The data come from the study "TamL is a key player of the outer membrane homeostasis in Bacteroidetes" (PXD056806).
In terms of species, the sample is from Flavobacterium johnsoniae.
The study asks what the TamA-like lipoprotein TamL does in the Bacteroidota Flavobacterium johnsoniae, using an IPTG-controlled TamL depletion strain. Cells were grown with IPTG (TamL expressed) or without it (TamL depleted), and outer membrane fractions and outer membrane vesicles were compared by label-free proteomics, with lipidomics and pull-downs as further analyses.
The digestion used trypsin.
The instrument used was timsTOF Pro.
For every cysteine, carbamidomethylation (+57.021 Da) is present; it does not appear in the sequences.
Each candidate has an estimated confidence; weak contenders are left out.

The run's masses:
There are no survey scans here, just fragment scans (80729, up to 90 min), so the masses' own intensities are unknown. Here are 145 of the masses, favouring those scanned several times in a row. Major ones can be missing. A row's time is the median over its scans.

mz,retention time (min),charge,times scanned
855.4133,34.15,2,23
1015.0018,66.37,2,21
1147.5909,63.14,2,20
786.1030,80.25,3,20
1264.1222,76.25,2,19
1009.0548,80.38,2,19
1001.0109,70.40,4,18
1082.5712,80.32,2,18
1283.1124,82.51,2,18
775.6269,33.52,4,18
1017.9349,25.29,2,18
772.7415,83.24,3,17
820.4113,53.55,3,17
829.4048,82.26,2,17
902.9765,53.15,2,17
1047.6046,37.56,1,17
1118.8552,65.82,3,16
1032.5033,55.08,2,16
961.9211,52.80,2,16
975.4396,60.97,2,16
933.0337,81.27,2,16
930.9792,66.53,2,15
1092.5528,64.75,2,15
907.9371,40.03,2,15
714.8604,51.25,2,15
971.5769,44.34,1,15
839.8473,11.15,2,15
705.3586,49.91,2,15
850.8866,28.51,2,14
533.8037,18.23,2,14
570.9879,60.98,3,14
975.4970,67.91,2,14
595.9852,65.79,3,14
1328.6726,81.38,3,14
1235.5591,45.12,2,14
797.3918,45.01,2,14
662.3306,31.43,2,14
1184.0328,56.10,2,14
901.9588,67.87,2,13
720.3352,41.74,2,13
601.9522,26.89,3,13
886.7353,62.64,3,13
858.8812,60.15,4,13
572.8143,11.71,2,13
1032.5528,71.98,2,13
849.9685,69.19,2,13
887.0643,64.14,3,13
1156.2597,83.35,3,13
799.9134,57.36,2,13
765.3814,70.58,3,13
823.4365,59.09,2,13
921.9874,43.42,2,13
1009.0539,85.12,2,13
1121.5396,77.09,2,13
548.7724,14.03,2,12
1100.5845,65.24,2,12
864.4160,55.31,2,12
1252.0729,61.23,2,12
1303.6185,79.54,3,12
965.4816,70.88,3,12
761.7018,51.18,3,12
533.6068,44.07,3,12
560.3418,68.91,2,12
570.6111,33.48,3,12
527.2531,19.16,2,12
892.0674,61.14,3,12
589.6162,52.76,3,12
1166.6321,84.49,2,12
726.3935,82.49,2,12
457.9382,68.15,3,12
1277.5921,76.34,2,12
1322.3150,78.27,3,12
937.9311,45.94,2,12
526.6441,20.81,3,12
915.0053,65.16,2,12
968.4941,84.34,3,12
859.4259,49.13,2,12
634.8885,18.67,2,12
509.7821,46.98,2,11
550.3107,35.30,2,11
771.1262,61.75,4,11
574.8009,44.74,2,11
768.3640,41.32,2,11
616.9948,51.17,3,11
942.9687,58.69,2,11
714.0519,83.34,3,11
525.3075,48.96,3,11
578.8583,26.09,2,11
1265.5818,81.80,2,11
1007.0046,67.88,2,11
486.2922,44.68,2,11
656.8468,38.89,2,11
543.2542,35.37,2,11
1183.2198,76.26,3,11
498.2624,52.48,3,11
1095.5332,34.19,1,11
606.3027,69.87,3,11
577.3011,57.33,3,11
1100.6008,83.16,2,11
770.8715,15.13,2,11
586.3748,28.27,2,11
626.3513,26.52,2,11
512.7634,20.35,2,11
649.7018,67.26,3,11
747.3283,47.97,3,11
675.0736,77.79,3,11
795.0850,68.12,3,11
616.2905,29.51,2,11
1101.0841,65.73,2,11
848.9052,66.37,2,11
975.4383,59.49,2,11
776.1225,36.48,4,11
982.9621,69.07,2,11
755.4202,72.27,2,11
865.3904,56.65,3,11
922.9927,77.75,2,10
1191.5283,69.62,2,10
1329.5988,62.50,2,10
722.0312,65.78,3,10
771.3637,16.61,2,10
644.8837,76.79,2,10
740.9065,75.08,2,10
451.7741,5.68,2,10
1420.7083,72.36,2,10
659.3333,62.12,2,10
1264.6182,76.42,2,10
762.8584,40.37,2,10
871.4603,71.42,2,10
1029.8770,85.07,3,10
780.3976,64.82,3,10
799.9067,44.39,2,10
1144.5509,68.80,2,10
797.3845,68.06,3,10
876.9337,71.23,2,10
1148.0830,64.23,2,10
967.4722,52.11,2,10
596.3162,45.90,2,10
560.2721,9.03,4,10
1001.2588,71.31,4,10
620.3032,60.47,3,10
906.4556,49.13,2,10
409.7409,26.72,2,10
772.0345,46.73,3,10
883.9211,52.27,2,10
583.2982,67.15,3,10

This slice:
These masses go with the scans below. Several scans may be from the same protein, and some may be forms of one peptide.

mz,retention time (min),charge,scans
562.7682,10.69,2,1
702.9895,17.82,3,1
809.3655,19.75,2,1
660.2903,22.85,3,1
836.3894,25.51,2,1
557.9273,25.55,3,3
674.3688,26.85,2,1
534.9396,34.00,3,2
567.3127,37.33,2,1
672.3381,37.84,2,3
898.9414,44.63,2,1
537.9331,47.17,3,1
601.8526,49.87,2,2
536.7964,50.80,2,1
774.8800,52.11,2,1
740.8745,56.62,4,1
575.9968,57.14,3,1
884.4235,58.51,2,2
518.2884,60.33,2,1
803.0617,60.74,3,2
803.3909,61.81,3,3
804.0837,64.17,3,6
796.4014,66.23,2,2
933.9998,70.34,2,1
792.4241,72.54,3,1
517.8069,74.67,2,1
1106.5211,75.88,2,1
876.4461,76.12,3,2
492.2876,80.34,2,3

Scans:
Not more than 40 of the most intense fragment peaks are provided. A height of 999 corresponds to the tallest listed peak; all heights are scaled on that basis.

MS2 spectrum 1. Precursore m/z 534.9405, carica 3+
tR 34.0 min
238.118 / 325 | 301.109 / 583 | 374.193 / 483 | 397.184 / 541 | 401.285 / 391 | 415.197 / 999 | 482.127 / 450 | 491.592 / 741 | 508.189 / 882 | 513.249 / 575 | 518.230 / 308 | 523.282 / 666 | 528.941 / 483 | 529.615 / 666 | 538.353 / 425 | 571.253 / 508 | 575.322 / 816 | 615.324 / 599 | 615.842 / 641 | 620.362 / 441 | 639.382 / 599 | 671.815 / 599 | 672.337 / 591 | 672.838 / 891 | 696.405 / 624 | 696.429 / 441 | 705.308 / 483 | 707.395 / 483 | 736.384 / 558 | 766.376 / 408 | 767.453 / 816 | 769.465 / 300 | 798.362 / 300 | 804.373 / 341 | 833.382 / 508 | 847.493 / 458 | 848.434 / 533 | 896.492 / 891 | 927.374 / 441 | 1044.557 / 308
Explained peaks:
y3 +ILR	401.285
y4 +H	538.353
y5 +T	639.382
y6 +G	696.405
y7 +A	767.453
y8 +E	896.492
y11^2 +GEF	615.324
y12^2 +N	672.337
y13^2 +K	736.384
b3 +MKN	374.193
precursor-H2O^3	528.941
y12^2 iso1	672.838
Top candidate: MKNGEFEAGTHILR
Assignment confidence: 99%
Alternatives: none close
Protein: Glutamine--tRNA ligase (Fjoh_1012, A5FL79)

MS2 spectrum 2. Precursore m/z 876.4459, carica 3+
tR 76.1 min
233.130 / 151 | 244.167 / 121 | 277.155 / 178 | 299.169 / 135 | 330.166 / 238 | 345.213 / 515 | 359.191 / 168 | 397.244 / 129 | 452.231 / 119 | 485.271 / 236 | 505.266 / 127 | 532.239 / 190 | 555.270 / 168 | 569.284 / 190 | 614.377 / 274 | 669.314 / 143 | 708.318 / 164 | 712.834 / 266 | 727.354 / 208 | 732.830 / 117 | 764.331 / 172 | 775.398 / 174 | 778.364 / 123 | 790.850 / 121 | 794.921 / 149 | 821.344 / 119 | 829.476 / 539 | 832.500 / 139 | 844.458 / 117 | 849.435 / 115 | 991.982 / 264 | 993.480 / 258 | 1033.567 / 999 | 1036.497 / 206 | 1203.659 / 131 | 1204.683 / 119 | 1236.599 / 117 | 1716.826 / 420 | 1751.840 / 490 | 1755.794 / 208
Explained peaks:
y2 +PK	244.167
y3 +T	345.213
y6 +GIV	614.377
y8 +SQ	829.476
y10 +GF	1033.567
y12 +GL	1203.659
b3 +LTD	330.166
b7	778.364
int(QGI)	299.169
Top candidate: LTDIYGDVPYSEAGLGFSQGIVTPK
Assignment confidence: 90%
Alternatives: none close
Protein: Starch-binding associating with outer membrane (SAMN05444388_10230, A0A1M5IBU1)

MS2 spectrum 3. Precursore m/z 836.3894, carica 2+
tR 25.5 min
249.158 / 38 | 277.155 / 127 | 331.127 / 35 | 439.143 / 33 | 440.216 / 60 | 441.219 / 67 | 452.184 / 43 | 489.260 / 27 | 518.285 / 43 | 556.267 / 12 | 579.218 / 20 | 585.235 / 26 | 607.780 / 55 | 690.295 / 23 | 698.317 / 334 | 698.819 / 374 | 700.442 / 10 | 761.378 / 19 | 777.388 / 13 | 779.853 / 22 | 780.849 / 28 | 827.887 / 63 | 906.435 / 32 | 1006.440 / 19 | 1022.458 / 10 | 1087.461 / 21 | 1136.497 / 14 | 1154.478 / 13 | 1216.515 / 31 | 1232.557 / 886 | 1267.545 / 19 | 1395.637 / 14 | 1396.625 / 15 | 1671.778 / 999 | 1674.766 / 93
Explained peaks:
y4	518.285
y6 +MQ	777.388
y7 +E	906.435
y10 +PND	1232.557
y11 +Y	1395.637
y11^2	698.317
y12^2 +Y	779.853
b2 +LY	277.155
b3 +Y	440.216
b9	1154.478
b11 +KN	1396.625
b11^2	698.819
y10-H2O^2	607.780
b11-NH3^2	690.295
a2	249.158
precursor-NH3^2	827.887
precursor	1671.778
Top candidate: LYYPNDEMQKNEK
Assignment confidence: 99%
Alternatives: none close
Protein: Starch-binding associating with outer membrane (SAMN05444388_10230, A0A1M5IBU1)

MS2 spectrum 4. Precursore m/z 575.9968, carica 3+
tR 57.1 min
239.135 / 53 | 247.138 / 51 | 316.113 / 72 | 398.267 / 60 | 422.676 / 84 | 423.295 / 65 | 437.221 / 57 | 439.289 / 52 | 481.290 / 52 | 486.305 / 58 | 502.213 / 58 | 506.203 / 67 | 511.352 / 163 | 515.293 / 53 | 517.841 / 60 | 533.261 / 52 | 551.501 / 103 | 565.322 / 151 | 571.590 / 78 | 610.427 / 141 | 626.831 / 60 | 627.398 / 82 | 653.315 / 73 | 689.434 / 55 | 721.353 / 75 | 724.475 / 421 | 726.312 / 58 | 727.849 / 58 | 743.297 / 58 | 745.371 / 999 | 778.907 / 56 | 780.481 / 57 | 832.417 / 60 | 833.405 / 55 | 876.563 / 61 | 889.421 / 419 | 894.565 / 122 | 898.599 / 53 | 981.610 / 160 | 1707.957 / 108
Explained peaks:
y7	745.371
y8 +S	832.417
y9 +G	889.421
b5	511.352
b6 +V	610.427
b7 +N	724.475
b9 +LG	894.565
b10 +S	981.610
y5-H2O	515.293
b9-H2O	876.563
Top candidate: KGVLLVNLGSPDSPTTK
Assignment confidence: 90%
Alternatives: none close
Protein: Ferrochelatase (hemH, A5FLE0)

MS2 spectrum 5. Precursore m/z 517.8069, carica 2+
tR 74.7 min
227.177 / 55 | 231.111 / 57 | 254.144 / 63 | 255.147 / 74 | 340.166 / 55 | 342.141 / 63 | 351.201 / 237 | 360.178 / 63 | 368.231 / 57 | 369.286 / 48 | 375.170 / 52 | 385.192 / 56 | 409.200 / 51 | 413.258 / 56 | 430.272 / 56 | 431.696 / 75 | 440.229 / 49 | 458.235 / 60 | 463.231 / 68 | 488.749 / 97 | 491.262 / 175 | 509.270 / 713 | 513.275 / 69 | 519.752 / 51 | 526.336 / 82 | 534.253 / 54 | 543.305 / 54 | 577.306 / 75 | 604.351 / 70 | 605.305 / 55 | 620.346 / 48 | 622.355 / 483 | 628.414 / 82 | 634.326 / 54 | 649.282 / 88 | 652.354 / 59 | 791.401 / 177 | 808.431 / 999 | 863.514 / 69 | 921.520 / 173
Explained peaks:
y3 +FGK	351.201
y5 +GT	509.270
y6 +I	622.355
y7 +W	808.431
y8 +L	921.520
b2 +IL	227.177
b3 +W	413.258
b4 +I	526.336
y5-H2O	491.262
y6-H2O	604.351
y7-NH3	791.401
Top candidate: ILWIGTFGK
Assignment confidence: 99%
Alternatives: none close
Protein: histidine kinase (Fjoh_4193, A5FC73)

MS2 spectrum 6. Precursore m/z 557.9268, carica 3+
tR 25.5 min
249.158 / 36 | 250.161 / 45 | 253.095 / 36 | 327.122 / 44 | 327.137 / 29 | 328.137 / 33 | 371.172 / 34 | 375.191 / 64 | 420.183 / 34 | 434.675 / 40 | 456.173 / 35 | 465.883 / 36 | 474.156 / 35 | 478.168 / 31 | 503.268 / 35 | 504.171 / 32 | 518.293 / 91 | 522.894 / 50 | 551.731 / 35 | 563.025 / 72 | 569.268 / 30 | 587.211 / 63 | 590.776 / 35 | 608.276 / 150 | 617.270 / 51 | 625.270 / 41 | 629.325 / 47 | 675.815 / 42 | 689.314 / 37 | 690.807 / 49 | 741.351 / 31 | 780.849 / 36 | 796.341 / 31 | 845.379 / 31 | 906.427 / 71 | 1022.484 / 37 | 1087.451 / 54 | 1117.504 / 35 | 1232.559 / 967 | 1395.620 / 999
Same neutral mass as scan 3, at another charge and at about the same time. Shared peaks include that scan's y4, y7, y10 and y11.
Explained peaks:
y4	518.293
y7 +EMQ	906.427
y10 +PND	1232.559
y11 +Y	1395.620
y5-NH3	629.325
y9-H2O	1117.504
y10-NH3^2	608.276
y11-H2O^2	689.314
a2	249.158
int(YY)	327.137
int(PNDE)	456.173
int(PNDEM)	587.211
Top candidate: LYYPNDEMQKNEK
Assignment confidence: 90%
Alternatives: none close
Protein: Starch-binding associating with outer membrane (SAMN05444388_10230, A0A1M5IBU1)

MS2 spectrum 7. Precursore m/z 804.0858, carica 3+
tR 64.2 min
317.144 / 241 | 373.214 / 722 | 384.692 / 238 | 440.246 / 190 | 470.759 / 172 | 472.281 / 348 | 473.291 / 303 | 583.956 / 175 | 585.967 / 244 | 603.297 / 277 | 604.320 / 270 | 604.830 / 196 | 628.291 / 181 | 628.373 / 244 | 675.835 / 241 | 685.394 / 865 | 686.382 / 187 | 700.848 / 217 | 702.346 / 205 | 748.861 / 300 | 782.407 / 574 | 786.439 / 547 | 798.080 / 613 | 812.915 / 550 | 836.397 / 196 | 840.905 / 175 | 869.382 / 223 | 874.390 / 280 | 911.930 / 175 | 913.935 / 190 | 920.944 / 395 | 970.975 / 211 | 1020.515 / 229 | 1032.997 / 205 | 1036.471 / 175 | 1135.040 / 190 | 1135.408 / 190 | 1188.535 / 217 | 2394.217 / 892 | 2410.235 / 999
Explained peaks:
y3 +PTR	373.214
y4 +V	472.281
y6 +GV	628.373
y7 +G	685.394
y8 +T	786.439
b7	782.407
b8^2 +P	440.246
b11^2 +ITN	604.320
b14^2 +SDS	748.861
y14-H2O^2	700.848
b18-NH3^2	911.930
precursor-H2O^3	798.080
int(SQT)	317.144
int(PITNSD)	628.291
Top candidate: TGYPHLLPITNSDSQTGGVVPTR
Assignment confidence: 90%
Alternatives: none close
Protein: Starch-binding associating with outer membrane (SAMN05444388_10230, A0A1M5IBU1)

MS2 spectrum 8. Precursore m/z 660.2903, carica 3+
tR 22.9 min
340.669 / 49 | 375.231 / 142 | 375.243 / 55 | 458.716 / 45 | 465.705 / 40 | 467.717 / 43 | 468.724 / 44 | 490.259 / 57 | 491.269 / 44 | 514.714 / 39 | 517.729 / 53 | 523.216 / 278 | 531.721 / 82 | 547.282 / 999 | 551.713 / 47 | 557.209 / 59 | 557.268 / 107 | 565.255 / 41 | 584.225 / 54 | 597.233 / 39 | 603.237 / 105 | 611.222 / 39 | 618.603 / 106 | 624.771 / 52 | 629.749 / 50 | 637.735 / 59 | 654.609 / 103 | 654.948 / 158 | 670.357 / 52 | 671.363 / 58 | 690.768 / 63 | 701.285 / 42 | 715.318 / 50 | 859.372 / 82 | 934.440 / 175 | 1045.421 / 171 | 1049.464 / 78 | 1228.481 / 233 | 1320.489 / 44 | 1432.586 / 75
Explained peaks:
y3 +TVR	375.231
y4 +D	490.259
y5 +G	547.282
y8 +CNI	934.440
y8^2	467.717
y9 +D	1049.464
b6	715.318
b8^2 +TN	465.705
b9 +D	1045.421
b9^2	523.216
b10^2 +C	603.237
b12 +NI	1432.586
y8-H2O^2	458.716
precursor-NH3^3	654.609
precursor-NH3^3 iso1	654.948
Top candidate: YVAHDETNDCNIGDTVR
Assignment confidence: 90%
Alternatives: none close
Protein: Small ribosomal subunit protein uS17 (rpsQ, A0A1M5L8M4)

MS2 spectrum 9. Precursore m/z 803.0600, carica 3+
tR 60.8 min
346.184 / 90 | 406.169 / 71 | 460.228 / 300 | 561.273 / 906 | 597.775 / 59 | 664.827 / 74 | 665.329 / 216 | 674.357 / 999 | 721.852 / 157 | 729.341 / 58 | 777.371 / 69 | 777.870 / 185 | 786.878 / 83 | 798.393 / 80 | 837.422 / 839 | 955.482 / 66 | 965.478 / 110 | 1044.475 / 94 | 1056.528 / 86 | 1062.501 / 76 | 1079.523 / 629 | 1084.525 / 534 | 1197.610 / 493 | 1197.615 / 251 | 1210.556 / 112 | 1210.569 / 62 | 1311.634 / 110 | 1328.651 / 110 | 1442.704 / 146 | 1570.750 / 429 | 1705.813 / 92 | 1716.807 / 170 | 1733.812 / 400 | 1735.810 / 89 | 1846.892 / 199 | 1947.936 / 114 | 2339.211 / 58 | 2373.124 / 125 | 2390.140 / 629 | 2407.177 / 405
Explained peaks:
y3 +NGR	346.184
y4 +N	460.228
y5 +T	561.273
y6 +L	674.357
y7 +Y	837.422
y8 +Q	965.478
y9 +N	1079.523
y10 +M	1210.569
b8	955.482
b9 +E	1084.525
b10 +L	1197.610
b11 +M	1328.651
b11^2	664.827
b12 +N	1442.704
b12^2	721.852
b13 +Q	1570.750
b14 +Y	1733.812
b15 +L	1846.892
b16 +T	1947.936
y9-NH3	1062.501
b11-NH3	1311.634
b13-NH3^2	777.371
a9	1056.528
a14	1705.813
precursor	2407.177
int(NQY)	406.169
Top candidate: IVLRDENDELMNQYLTNNGR
Assignment confidence: 99%
Alternatives: none close
Protein: Thioredoxin family protein (Fjoh_0571, A5FMG8)

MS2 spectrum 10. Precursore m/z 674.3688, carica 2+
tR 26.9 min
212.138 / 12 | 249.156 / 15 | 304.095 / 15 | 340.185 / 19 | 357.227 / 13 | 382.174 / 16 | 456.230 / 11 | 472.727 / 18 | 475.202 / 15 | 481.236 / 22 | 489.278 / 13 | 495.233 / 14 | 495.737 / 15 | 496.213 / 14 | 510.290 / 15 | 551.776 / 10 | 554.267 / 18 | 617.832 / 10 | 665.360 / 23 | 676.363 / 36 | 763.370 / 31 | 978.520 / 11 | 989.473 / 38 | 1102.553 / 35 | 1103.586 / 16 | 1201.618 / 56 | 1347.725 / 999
Explained peaks:
y10^2	617.832
b6	763.370
b8 +PE	989.473
b8^2	495.233
b9 +L	1102.553
b9^2	551.776
b10 +V	1201.618
precursor-H2O^2	665.360
precursor	1347.725
b8^2 iso1	495.737
Top candidate: LSEYRNPELVK
Assignment confidence: 85%
Alternatives: other [15%]
Protein: Hydrogenase expression/formation protein HypD (Fjoh_3912, A5FCZ4)

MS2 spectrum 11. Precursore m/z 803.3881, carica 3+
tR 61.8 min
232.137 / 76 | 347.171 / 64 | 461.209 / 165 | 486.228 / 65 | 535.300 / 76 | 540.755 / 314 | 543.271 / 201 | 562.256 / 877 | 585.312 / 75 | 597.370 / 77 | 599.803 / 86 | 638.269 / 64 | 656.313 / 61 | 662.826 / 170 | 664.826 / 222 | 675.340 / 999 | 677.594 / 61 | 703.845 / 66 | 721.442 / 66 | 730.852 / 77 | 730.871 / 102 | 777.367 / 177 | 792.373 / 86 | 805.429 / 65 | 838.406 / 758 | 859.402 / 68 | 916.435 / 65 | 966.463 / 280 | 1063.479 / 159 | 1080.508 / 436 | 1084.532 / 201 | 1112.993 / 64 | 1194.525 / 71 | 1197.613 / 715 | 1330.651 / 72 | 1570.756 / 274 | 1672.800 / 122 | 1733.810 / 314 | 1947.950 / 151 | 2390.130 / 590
Against scan 9, this peptide measures about 0.98 Da heavier. Recurring here: scan 9's b9, b10, b11^2, b13, b14 and b16. Moved by the same mass: that scan's y3 to 347.171, y4 to 461.209, y5 to 562.256, y6 to 675.340, y7 to 838.406.
Explained peaks:
y2 +GR	232.137
y3 +N[Deamidated]	347.171
y4 +N	461.209
y5 +T	562.256
y6 +L	675.340
y7 +Y	838.406
y8 +Q	966.463
y9 +N	1080.508
y9^2	540.755
y11^2 +LM	662.826
b5	597.370
b9	1084.532
b10 +L	1197.613
b11^2 +M	664.826
b13 +NQ	1570.756
b14 +Y	1733.810
b16 +LT	1947.950
y9-NH3	1063.479
y10-NH3	1194.525
b11-NH3^2	656.313
b13-NH3^2	777.367
Top candidate: IVLRDENDELMNQYLTNN[Deamidated]GR
Assignment confidence: 95%
Alternatives: none close
Protein: Thioredoxin family protein (Fjoh_0571, A5FMG8)

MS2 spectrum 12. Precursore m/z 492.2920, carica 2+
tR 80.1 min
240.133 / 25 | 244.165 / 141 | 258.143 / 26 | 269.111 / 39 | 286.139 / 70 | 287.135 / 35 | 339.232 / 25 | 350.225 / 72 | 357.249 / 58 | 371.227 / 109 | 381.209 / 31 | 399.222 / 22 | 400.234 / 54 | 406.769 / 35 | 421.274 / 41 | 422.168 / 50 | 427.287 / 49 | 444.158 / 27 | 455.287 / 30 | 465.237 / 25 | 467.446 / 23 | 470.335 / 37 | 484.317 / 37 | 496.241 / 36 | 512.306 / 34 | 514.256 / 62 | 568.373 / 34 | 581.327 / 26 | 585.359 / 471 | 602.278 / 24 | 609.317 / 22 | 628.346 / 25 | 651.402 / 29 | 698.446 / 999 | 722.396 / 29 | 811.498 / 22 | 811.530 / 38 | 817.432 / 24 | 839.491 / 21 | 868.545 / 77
Explained peaks:
y2 +PK	244.165
y3 +L	357.249
y4 +L	470.335
y5 +D	585.359
y6 +L	698.446
y7 +L	811.530
y8 +G	868.545
b3 +N[Deamidated]GL	286.139
b4 +L	399.222
b5 +D	514.256
b3-NH3	269.111
b4-H2O	381.209
b5-H2O	496.241
b6-H2O	609.317
b7-H2O	722.396
a3	258.143
a4	371.227
int(LLDL)	455.287
Top candidate: N[Deamidated]GLLDLLPK
Assignment confidence: 99%
Alternatives: none close
Protein: Hydrogenase expression/formation protein HypD (Fjoh_3912, A5FCZ4)

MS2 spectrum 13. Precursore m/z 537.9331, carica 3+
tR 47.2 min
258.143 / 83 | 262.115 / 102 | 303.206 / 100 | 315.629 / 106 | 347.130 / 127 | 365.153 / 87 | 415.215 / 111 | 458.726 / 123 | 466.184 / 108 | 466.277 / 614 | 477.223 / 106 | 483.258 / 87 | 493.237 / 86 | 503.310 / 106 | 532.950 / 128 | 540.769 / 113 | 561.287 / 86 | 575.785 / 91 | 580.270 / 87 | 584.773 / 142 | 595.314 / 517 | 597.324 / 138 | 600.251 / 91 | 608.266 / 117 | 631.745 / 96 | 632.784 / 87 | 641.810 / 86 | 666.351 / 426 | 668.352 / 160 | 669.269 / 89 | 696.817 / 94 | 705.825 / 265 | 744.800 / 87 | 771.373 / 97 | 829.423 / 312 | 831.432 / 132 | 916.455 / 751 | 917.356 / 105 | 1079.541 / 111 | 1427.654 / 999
Explained peaks:
y3 +YRK	466.277
y4 +E	595.314
y5 +A	666.351
y6 +Y	829.423
y6^2	415.215
y7 +S	916.455
y7^2	458.726
y11	1427.654
y11-NH3^2	705.825
Top candidate: ALFNSYSYAEYRK
Assignment confidence: 99%
Alternatives: none close
Protein: Thioredoxin family protein (Fjoh_0571, A5FMG8)

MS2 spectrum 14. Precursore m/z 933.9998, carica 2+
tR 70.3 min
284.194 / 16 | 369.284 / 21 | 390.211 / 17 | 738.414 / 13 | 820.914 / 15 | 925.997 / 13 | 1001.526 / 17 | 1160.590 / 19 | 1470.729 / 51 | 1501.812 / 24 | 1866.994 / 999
Explained peaks:
y3 +QSR	390.211
y12	1470.729
y14^2 +GL	820.914
b3 +LLG	284.194
b7	738.414
precursor	1866.994
Top candidate: LLGLPEDKYSLTFQSR
Assignment confidence: 90%
Alternatives: none close
Protein: Ferrochelatase (hemH, A5FLE0)

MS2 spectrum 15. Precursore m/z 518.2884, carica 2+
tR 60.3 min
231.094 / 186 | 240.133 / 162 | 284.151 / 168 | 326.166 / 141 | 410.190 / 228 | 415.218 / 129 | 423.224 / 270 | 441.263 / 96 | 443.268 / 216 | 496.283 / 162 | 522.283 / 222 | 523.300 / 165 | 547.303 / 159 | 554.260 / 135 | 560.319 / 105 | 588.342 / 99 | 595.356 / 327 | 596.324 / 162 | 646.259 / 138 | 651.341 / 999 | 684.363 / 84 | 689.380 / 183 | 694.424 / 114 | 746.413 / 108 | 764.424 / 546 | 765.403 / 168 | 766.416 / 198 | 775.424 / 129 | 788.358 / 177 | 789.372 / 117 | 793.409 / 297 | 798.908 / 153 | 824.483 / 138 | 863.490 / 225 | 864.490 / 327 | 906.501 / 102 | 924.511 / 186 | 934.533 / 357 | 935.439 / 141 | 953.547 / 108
Explained peaks:
y3 +FEK	423.224
y4 +V	522.283
y5 +E	651.341
y5^2	326.166
y6 +L	764.424
y7 +V	863.490
y8 +A	934.533
y6-H2O	746.413
b5-H2O	496.283
b6-H2O	595.356
Top candidate: TAVLEVFEK
Assignment confidence: 99%
Alternatives: none close
Protein: Fur family transcriptional regulator, ferric uptake regulator (SAMN05444388_108109, A0A1M6PK40)

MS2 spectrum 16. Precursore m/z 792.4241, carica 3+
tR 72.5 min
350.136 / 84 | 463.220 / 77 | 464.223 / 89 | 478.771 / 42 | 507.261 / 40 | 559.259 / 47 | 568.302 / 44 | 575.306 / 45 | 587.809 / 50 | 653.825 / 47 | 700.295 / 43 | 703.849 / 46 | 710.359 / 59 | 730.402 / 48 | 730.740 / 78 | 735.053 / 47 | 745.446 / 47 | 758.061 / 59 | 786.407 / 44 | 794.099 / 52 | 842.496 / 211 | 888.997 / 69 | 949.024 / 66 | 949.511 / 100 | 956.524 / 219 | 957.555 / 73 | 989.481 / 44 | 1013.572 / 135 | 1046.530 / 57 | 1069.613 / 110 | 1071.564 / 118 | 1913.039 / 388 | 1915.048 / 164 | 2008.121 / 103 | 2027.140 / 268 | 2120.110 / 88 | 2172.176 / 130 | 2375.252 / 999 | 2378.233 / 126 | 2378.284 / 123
Explained peaks:
y6	745.446
y7 +P	842.496
y8 +N	956.524
y8^2	478.771
y9 +I	1069.613
y17	1913.039
y18^2 +I	1013.572
y19^3 +Y	730.402
b3 +DAY	350.136
b4 +I	463.220
b12^2	653.825
b13^2 +I	710.359
y18-H2O	2008.121
y19-NH3	2172.176
b11-H2O^2	587.809
precursor-H2O^3	786.407
precursor	2375.252
y19^3 iso1	730.740
Top candidate: DAYIGNSKPVFNINPLDELKK
Assignment confidence: 90%
Alternatives: none close
Protein: HTH cro/C1-type domain-containing protein (Fjoh_1876, A5FIQ7)

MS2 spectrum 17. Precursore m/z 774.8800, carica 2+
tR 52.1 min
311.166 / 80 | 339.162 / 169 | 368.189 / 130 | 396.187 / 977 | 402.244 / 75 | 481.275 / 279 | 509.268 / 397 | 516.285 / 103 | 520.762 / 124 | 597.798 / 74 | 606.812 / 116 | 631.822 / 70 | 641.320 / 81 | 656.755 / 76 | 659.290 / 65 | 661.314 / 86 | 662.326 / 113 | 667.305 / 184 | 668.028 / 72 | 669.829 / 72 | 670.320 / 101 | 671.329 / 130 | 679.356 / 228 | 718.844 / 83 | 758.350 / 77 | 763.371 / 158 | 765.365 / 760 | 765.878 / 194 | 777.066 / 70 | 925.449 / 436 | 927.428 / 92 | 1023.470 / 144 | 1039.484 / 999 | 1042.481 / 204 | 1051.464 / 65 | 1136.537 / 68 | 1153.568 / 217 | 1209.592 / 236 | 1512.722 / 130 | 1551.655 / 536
Explained peaks: no assignments
Top candidate: unknown

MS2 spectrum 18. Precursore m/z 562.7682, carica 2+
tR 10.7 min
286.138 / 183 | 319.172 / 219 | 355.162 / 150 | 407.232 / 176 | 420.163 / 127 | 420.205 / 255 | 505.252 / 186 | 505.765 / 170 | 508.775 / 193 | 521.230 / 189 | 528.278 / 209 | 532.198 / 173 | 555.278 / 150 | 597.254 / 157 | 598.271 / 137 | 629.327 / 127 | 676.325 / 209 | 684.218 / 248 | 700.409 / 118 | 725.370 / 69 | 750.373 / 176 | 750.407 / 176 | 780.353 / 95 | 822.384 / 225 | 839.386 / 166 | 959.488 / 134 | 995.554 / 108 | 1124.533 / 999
Explained peaks:
y3 +GSR	319.172
y5 +YD	597.254
y6 +K	725.370
y7 +N	839.386
y7^2	420.205
y9^2 +GL	505.252
b3 +DGL	286.138
b5 +NK	528.278
y7-NH3	822.384
precursor	1124.533
int(NKYD)	521.230
Top candidate: DGLNKYDGSR
Assignment confidence: 99%
Alternatives: none close
Protein: histidine kinase (Fjoh_4193, A5FC73)

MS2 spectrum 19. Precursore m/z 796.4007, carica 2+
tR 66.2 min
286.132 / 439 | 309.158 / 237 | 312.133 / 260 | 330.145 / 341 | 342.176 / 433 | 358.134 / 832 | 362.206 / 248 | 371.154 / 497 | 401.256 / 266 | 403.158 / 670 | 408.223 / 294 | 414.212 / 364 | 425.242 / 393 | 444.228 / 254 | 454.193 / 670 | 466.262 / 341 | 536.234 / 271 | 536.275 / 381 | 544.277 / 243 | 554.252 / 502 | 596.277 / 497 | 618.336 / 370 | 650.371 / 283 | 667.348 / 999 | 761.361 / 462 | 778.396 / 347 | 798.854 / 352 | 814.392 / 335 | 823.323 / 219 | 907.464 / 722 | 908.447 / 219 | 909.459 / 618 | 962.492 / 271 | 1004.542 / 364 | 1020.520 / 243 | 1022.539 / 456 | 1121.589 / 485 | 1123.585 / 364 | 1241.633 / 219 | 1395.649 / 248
Explained peaks:
y3 +NFK	408.223
y4 +Q	536.275
y6 +EI	778.396
y7 +E	907.464
y8 +L	1020.520
y9 +T	1121.589
b3 +ENN	358.134
b7	814.392
b4-NH3	454.193
b5-H2O	554.252
b6-H2O	667.348
a3	330.145
int(NNI)	342.176
Top candidate: ENNITLEEIQNFK
Assignment confidence: 99%
Alternatives: none close
Protein: Proton-dependent oligopeptide transporter, POT family (SAMN05444388_101520, A0A1M5GQG2)

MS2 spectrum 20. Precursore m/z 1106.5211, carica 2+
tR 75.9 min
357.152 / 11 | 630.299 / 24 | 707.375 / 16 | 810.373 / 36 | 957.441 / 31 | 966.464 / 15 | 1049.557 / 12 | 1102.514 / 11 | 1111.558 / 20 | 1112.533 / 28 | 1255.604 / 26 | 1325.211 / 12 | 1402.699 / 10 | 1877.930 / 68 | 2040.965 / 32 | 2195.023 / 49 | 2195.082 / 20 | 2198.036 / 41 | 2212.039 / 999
Explained peaks:
y11	1111.558
y13 +GS	1255.604
b7	810.373
b8 +F	957.441
b6-NH3	630.299
precursor	2212.039
Top candidate: LGSNQFYFGSPSGATFFDAAK
Assignment confidence: 60%
Alternatives: other [40%]
Protein: histidine kinase (Fjoh_4193, A5FC73), if the peptide is right

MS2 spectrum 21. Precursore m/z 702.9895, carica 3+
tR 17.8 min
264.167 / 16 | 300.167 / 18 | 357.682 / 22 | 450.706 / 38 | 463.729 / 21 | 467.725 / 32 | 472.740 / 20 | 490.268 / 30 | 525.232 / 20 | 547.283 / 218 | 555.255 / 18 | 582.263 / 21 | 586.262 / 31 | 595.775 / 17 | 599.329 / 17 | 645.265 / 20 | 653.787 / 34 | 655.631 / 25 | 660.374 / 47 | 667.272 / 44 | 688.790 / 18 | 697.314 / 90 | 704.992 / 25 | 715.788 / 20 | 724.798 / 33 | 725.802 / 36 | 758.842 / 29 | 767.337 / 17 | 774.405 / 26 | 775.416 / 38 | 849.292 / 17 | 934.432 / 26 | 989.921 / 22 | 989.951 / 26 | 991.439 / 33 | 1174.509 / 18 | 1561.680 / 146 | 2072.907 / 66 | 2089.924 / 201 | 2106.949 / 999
Relative to scan 8, this peptide measures about 128.10 Da heavier. The peaks in common include that scan's y4, y5, y8 and y8^2. Moved by the same mass, divided by the ion's charge: that scan's b10^2 to 667.272 (b11^2 here).
Explained peaks:
y4	490.268
y5 +G	547.283
y6 +I	660.374
y7 +N	774.405
y8 +C	934.432
y8^2	467.725
y9^2 +D	525.232
y10^2 +N	582.263
y12^2 +ET	697.314
y17^2	989.921
b5	599.329
b5^2	300.167
b6^2 +D	357.682
b11^2	667.272
y12-NH3^2	688.790
b8-H2O^2	463.729
b12-NH3^2	715.788
a2	264.167
precursor	2106.949
Top candidate: KYVAHDETNDCNIGDTVR
Assignment confidence: 99%
Alternatives: none close
Protein: Small ribosomal subunit protein uS17 (rpsQ, A0A1M5L8M4)

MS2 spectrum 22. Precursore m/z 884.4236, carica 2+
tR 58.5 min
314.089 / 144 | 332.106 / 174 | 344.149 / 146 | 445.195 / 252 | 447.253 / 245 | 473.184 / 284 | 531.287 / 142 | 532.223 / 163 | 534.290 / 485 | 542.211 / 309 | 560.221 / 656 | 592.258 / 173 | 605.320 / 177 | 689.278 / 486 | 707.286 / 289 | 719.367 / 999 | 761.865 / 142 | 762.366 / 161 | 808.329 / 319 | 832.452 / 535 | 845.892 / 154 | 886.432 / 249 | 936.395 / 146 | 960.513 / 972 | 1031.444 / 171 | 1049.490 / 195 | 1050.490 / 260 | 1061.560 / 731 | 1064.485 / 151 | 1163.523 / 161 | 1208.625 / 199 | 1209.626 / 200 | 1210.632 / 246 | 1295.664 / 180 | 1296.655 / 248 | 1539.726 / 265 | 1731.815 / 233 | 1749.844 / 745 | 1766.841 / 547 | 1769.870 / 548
Explained peaks:
y5	447.253
y6 +S	534.290
y7 +A	605.320
y8 +N	719.367
y9 +L	832.452
y10 +Q	960.513
y11 +T	1061.560
y11^2	531.287
y12 +F	1208.625
y13 +S	1295.664
y15 +DE	1539.726
b3 +DLD	344.149
b4 +E	473.184
b5 +S	560.221
b6 +F	707.286
b7 +T	808.329
b8 +Q	936.395
b9 +L	1049.490
b10 +N	1163.523
y15-NH3^2	761.865
b5-H2O	542.211
b6-H2O	689.278
a4	445.195
a5	532.223
int(DES)	332.106
y15-NH3^2 iso1	762.366
y12 iso1	1209.626
y12 iso2	1210.632
Top candidate: DLDESFTQLNASGGSVK
Assignment confidence: 99%
Alternatives: none close
Protein: Starch-binding associating with outer membrane (SAMN05444388_10230, A0A1M5IBU1)

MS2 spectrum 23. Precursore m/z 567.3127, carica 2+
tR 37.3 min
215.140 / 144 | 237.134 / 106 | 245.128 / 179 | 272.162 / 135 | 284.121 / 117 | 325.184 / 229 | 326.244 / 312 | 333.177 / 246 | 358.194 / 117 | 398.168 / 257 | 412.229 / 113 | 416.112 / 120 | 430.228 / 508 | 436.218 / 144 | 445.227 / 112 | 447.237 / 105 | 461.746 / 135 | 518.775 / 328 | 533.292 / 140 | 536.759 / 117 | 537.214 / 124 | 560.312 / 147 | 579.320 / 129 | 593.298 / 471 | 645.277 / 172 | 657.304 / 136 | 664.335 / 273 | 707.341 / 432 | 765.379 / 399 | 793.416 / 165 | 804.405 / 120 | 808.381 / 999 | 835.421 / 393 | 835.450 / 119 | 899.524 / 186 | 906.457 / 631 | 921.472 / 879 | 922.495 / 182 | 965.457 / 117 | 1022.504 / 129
Explained peaks:
y3 +EGK	333.177
y4 +P	430.228
y5 +Y	593.298
y6 +N	707.341
y7 +T	808.381
y8 +I	921.472
b3 +LVI	326.244
Top candidate: LVITNYPEGK
Assignment confidence: 99%
Alternatives: none close
Protein: Glutamine--tRNA ligase (Fjoh_1012, A5FL79)

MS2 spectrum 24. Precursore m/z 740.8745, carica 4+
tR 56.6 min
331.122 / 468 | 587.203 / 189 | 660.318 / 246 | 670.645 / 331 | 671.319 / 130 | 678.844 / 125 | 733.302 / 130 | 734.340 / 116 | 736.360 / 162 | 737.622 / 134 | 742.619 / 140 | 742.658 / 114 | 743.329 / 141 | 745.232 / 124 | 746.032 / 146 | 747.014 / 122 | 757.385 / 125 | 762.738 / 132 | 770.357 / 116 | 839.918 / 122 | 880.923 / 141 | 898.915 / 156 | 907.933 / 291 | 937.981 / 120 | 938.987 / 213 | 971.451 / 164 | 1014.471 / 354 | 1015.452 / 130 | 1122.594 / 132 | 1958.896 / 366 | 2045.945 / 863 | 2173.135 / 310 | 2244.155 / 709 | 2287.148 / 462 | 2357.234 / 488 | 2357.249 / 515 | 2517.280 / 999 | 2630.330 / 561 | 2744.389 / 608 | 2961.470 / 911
Explained peaks:
y16^2	937.981
y19 +GQI	2173.135
y20 +A	2244.155
y20^2	1122.594
y21 +I	2357.234
y22 +C	2517.280
y23 +L	2630.330
y24 +N	2744.389
b3 +TDN	331.122
b5-NH3	587.203
b7-H2O	770.357
precursor-H2O^4	736.360
Top candidate: TDNLCIAGQILTGNKRPNECPEFGKK
Assignment confidence: 90%
Alternatives: none close
Protein: Hydrogenase expression/formation protein HypD (Fjoh_3912, A5FCZ4)

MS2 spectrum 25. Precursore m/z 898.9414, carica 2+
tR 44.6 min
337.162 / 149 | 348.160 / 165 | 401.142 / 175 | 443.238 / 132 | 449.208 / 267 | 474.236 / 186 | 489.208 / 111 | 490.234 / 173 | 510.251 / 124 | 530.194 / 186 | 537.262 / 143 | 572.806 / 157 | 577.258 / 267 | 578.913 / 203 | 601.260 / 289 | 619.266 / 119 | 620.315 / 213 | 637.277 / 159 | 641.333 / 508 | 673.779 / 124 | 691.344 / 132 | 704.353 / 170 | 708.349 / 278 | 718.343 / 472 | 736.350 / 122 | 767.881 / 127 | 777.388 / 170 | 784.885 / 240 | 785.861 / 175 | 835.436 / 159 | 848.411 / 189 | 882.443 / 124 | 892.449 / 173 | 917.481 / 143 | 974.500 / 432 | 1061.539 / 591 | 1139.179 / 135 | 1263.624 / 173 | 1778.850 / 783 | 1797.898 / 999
Explained peaks:
y6	641.333
y8 +YI	917.481
y9 +G	974.500
y10 +S	1061.539
y15^2	784.885
b4	449.208
b6 +ST	637.277
b7 +V	736.350
b6-H2O	619.266
b7-H2O	718.343
a7	708.349
int(QAH)	337.162
Top candidate: EVYGSTVSGYIAQAHSK
Assignment confidence: 90%
Alternatives: none close
Protein: Dextranase (SAMN05444388_1263, A0A1M5W9V6)

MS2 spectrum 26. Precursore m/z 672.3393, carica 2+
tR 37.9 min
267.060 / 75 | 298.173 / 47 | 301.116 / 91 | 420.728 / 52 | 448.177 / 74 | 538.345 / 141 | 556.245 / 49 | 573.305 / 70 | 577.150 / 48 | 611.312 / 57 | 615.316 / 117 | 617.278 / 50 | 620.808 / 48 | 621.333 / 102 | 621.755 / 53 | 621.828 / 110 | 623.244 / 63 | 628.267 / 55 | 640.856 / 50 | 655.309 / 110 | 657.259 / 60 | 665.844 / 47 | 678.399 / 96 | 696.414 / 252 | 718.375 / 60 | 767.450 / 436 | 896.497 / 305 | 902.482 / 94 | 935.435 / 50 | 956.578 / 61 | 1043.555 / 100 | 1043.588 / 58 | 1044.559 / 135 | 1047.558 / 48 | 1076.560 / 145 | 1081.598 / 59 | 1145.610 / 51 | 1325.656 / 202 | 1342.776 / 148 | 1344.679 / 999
Relative to scan 1, this peptide measures about 259.14 Da lighter. The peaks in common include that scan's y4, y6, y7, y8 and y11^2.
Explained peaks:
y4	538.345
y6 +GT	696.414
y7 +A	767.450
y8 +E	896.497
y9 +F	1043.555
y11^2 +GE	615.316
b3 +NGE	301.116
b4 +F	448.177
y6-H2O	678.399
Top candidate: NGEFEAGTHILR
Assignment confidence: 99%
Alternatives: none close
Protein: Glutamine--tRNA ligase (Fjoh_1012, A5FL79)

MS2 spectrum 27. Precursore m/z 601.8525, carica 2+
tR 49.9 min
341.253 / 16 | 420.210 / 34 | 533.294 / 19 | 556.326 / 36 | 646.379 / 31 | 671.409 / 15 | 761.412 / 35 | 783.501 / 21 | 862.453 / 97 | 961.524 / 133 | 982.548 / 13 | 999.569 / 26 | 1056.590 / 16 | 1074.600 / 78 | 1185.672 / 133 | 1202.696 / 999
Explained peaks:
y4	420.210
y5 +L	533.294
y6 +L	646.379
y7 +D	761.412
y8 +T	862.453
y9 +V	961.524
y10 +L	1074.600
b3 +KLV	341.253
b7	783.501
b9 +SE	999.569
b10 +G	1056.590
b9-NH3	982.548
precursor	1202.696
Top candidate: KLVTDLLSEGK
Assignment confidence: 99%
Alternatives: none close
Protein: Thioredoxin family protein (Fjoh_0571, A5FMG8)

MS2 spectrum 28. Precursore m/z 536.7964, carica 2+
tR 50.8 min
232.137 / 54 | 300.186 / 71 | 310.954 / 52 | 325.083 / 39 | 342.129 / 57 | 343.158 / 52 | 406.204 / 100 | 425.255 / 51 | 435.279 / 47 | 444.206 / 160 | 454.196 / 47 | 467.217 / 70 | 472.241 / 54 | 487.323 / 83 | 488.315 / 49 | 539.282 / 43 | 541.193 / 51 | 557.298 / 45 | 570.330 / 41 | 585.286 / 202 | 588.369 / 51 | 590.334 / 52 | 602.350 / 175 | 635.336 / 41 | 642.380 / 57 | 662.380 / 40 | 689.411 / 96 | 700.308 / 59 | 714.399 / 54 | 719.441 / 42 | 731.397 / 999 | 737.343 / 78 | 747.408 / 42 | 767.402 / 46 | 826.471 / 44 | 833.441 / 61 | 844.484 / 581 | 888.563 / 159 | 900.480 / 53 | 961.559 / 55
Explained peaks:
y4	487.323
y5 +D	602.350
y6 +E	731.397
y7 +I	844.484
b6	700.308
y7-H2O	826.471
Top candidate: EVIEDNLLK
Assignment confidence: 95%
Alternatives: none close
Protein: HTH cro/C1-type domain-containing protein (Fjoh_1876, A5FIQ7)

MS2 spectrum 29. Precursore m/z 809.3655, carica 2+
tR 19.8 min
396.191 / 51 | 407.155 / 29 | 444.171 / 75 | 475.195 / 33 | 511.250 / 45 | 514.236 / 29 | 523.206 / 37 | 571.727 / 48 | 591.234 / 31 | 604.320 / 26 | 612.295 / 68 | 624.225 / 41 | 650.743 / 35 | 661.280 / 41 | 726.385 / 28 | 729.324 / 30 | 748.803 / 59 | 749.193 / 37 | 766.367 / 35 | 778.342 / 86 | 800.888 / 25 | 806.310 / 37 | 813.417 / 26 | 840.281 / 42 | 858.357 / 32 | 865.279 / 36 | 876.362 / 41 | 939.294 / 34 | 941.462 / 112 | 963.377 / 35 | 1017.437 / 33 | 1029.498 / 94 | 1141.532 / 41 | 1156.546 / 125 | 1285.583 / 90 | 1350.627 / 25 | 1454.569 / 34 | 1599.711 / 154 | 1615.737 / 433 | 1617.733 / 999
Explained peaks:
y4	511.250
y5 +T	612.295
y8 +ESL	941.462
y10 +QS	1156.546
y11 +Q[Deamidated]	1285.583
b8	806.310
b5-H2O	444.171
b14-NH3	1454.569
Top candidate: STGSQ[Deamidated]QSESLTNYSK
Assignment confidence: 90%
Alternatives: none close
Protein: Thioredoxin family protein (Fjoh_0571, A5FMG8)

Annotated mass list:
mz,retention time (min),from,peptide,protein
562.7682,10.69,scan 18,DGLNKYDGSR,histidine kinase (A5FC73)
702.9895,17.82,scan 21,KYVAHDETNDCNIGDTVR,rpsQ
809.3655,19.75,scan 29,STGSQ[Deamidated]QSESLTNYSK,Thioredoxin family protein (A5FMG8)
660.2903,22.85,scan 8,YVAHDETNDCNIGDTVR,rpsQ
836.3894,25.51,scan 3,LYYPNDEMQKNEK,Starch-binding associating with outer membrane (A0A1M5IBU1)
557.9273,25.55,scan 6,LYYPNDEMQKNEK,Starch-binding associating with outer membrane (A0A1M5IBU1)
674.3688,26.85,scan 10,LSEYRNPELVK,Hydrogenase expression/formation protein HypD (A5FCZ4)
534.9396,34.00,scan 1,MKNGEFEAGTHILR,Glutamine--tRNA ligase (A5FL79)
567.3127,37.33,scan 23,LVITNYPEGK,Glutamine--tRNA ligase (A5FL79)
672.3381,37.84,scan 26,NGEFEAGTHILR,Glutamine--tRNA ligase (A5FL79)
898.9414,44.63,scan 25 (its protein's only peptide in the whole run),EVYGSTVSGYIAQAHSK,Dextranase (A0A1M5W9V6) (rests on one peptide)
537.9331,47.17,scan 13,ALFNSYSYAEYRK,Thioredoxin family protein (A5FMG8)
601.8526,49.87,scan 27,KLVTDLLSEGK,Thioredoxin family protein (A5FMG8)
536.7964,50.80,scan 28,EVIEDNLLK,HTH cro/C1-type domain-containing protein (A5FIQ7)
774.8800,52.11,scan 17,unassigned,-
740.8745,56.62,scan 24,TDNLCIAGQILTGNKRPNECPEFGKK,Hydrogenase expression/formation protein HypD (A5FCZ4)
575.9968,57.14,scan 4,KGVLLVNLGSPDSPTTK,hemH
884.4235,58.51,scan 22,DLDESFTQLNASGGSVK,Starch-binding associating with outer membrane (A0A1M5IBU1)
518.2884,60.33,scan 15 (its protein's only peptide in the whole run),TAVLEVFEK,"Fur family transcriptional regulator, ferric uptake regulator (A0A1M6PK40) (rests on one peptide)"
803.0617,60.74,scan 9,IVLRDENDELMNQYLTNNGR,Thioredoxin family protein (A5FMG8)
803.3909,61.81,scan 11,IVLRDENDELMNQYLTNN[Deamidated]GR,Thioredoxin family protein (A5FMG8)
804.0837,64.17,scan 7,TGYPHLLPITNSDSQTGGVVPTR,Starch-binding associating with outer membrane (A0A1M5IBU1)
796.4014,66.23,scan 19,ENNITLEEIQNFK,"Proton-dependent oligopeptide transporter, POT family (A0A1M5GQG2)"
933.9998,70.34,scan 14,LLGLPEDKYSLTFQSR,hemH
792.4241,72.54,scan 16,DAYIGNSKPVFNINPLDELKK,HTH cro/C1-type domain-containing protein (A5FIQ7)
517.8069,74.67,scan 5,ILWIGTFGK,histidine kinase (A5FC73)
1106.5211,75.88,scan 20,LGSNQFYFGSPSGATFFDAAK (uncertain),"histidine kinase (A5FC73), if the peptide is right"
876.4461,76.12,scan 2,LTDIYGDVPYSEAGLGFSQGIVTPK,Starch-binding associating with outer membrane (A0A1M5IBU1)
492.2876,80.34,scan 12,N[Deamidated]GLLDLLPK,Hydrogenase expression/formation protein HypD (A5FCZ4)

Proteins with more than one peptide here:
- Scans 1, 23 and 26: 3 peptides of Glutamine--tRNA ligase (Fjoh_1012, A5FL79). These scans cover residues 160-173 and 353-362 of its 705 residues.
- Scans 2, 3, 6, 7 and 22: 4 peptides of Starch-binding associating with outer membrane (SAMN05444388_10230, A0A1M5IBU1). These scans cover residues 136-160, 174-190 and 446-481 of its 505 residues.
- Scans 4 and 14: 2 peptides of Ferrochelatase (hemH, A5FLE0). These scans cover residues 2-18 and 237-252 of its 337 residues.
- Scans 5 and 18: 2 peptides of histidine kinase (Fjoh_4193, A5FC73). These scans cover residues 93-102 and 496-504 of its 1400 residues. Scan 20 may belong here too.
- Scans 8 and 21: 2 peptides of Small ribosomal subunit protein uS17 (rpsQ, A0A1M5L8M4). These scans cover residues 46-63 of its 86 residues.
- Scans 9, 11, 13, 27 and 29: 4 peptides of Thioredoxin family protein (Fjoh_0571, A5FMG8). These scans cover residues 8-45 and 110-129 of its 205 residues.
- Scans 10, 12 and 24: 3 peptides of Hydrogenase expression/formation protein HypD (Fjoh_3912, A5FCZ4). These scans cover residues 4-14, 44-52 and 308-333 of its 358 residues.
- Scans 16 and 28: 2 peptides of HTH cro/C1-type domain-containing protein (Fjoh_1876, A5FIQ7). These scans cover residues 45-53 and 87-107 of its 137 residues.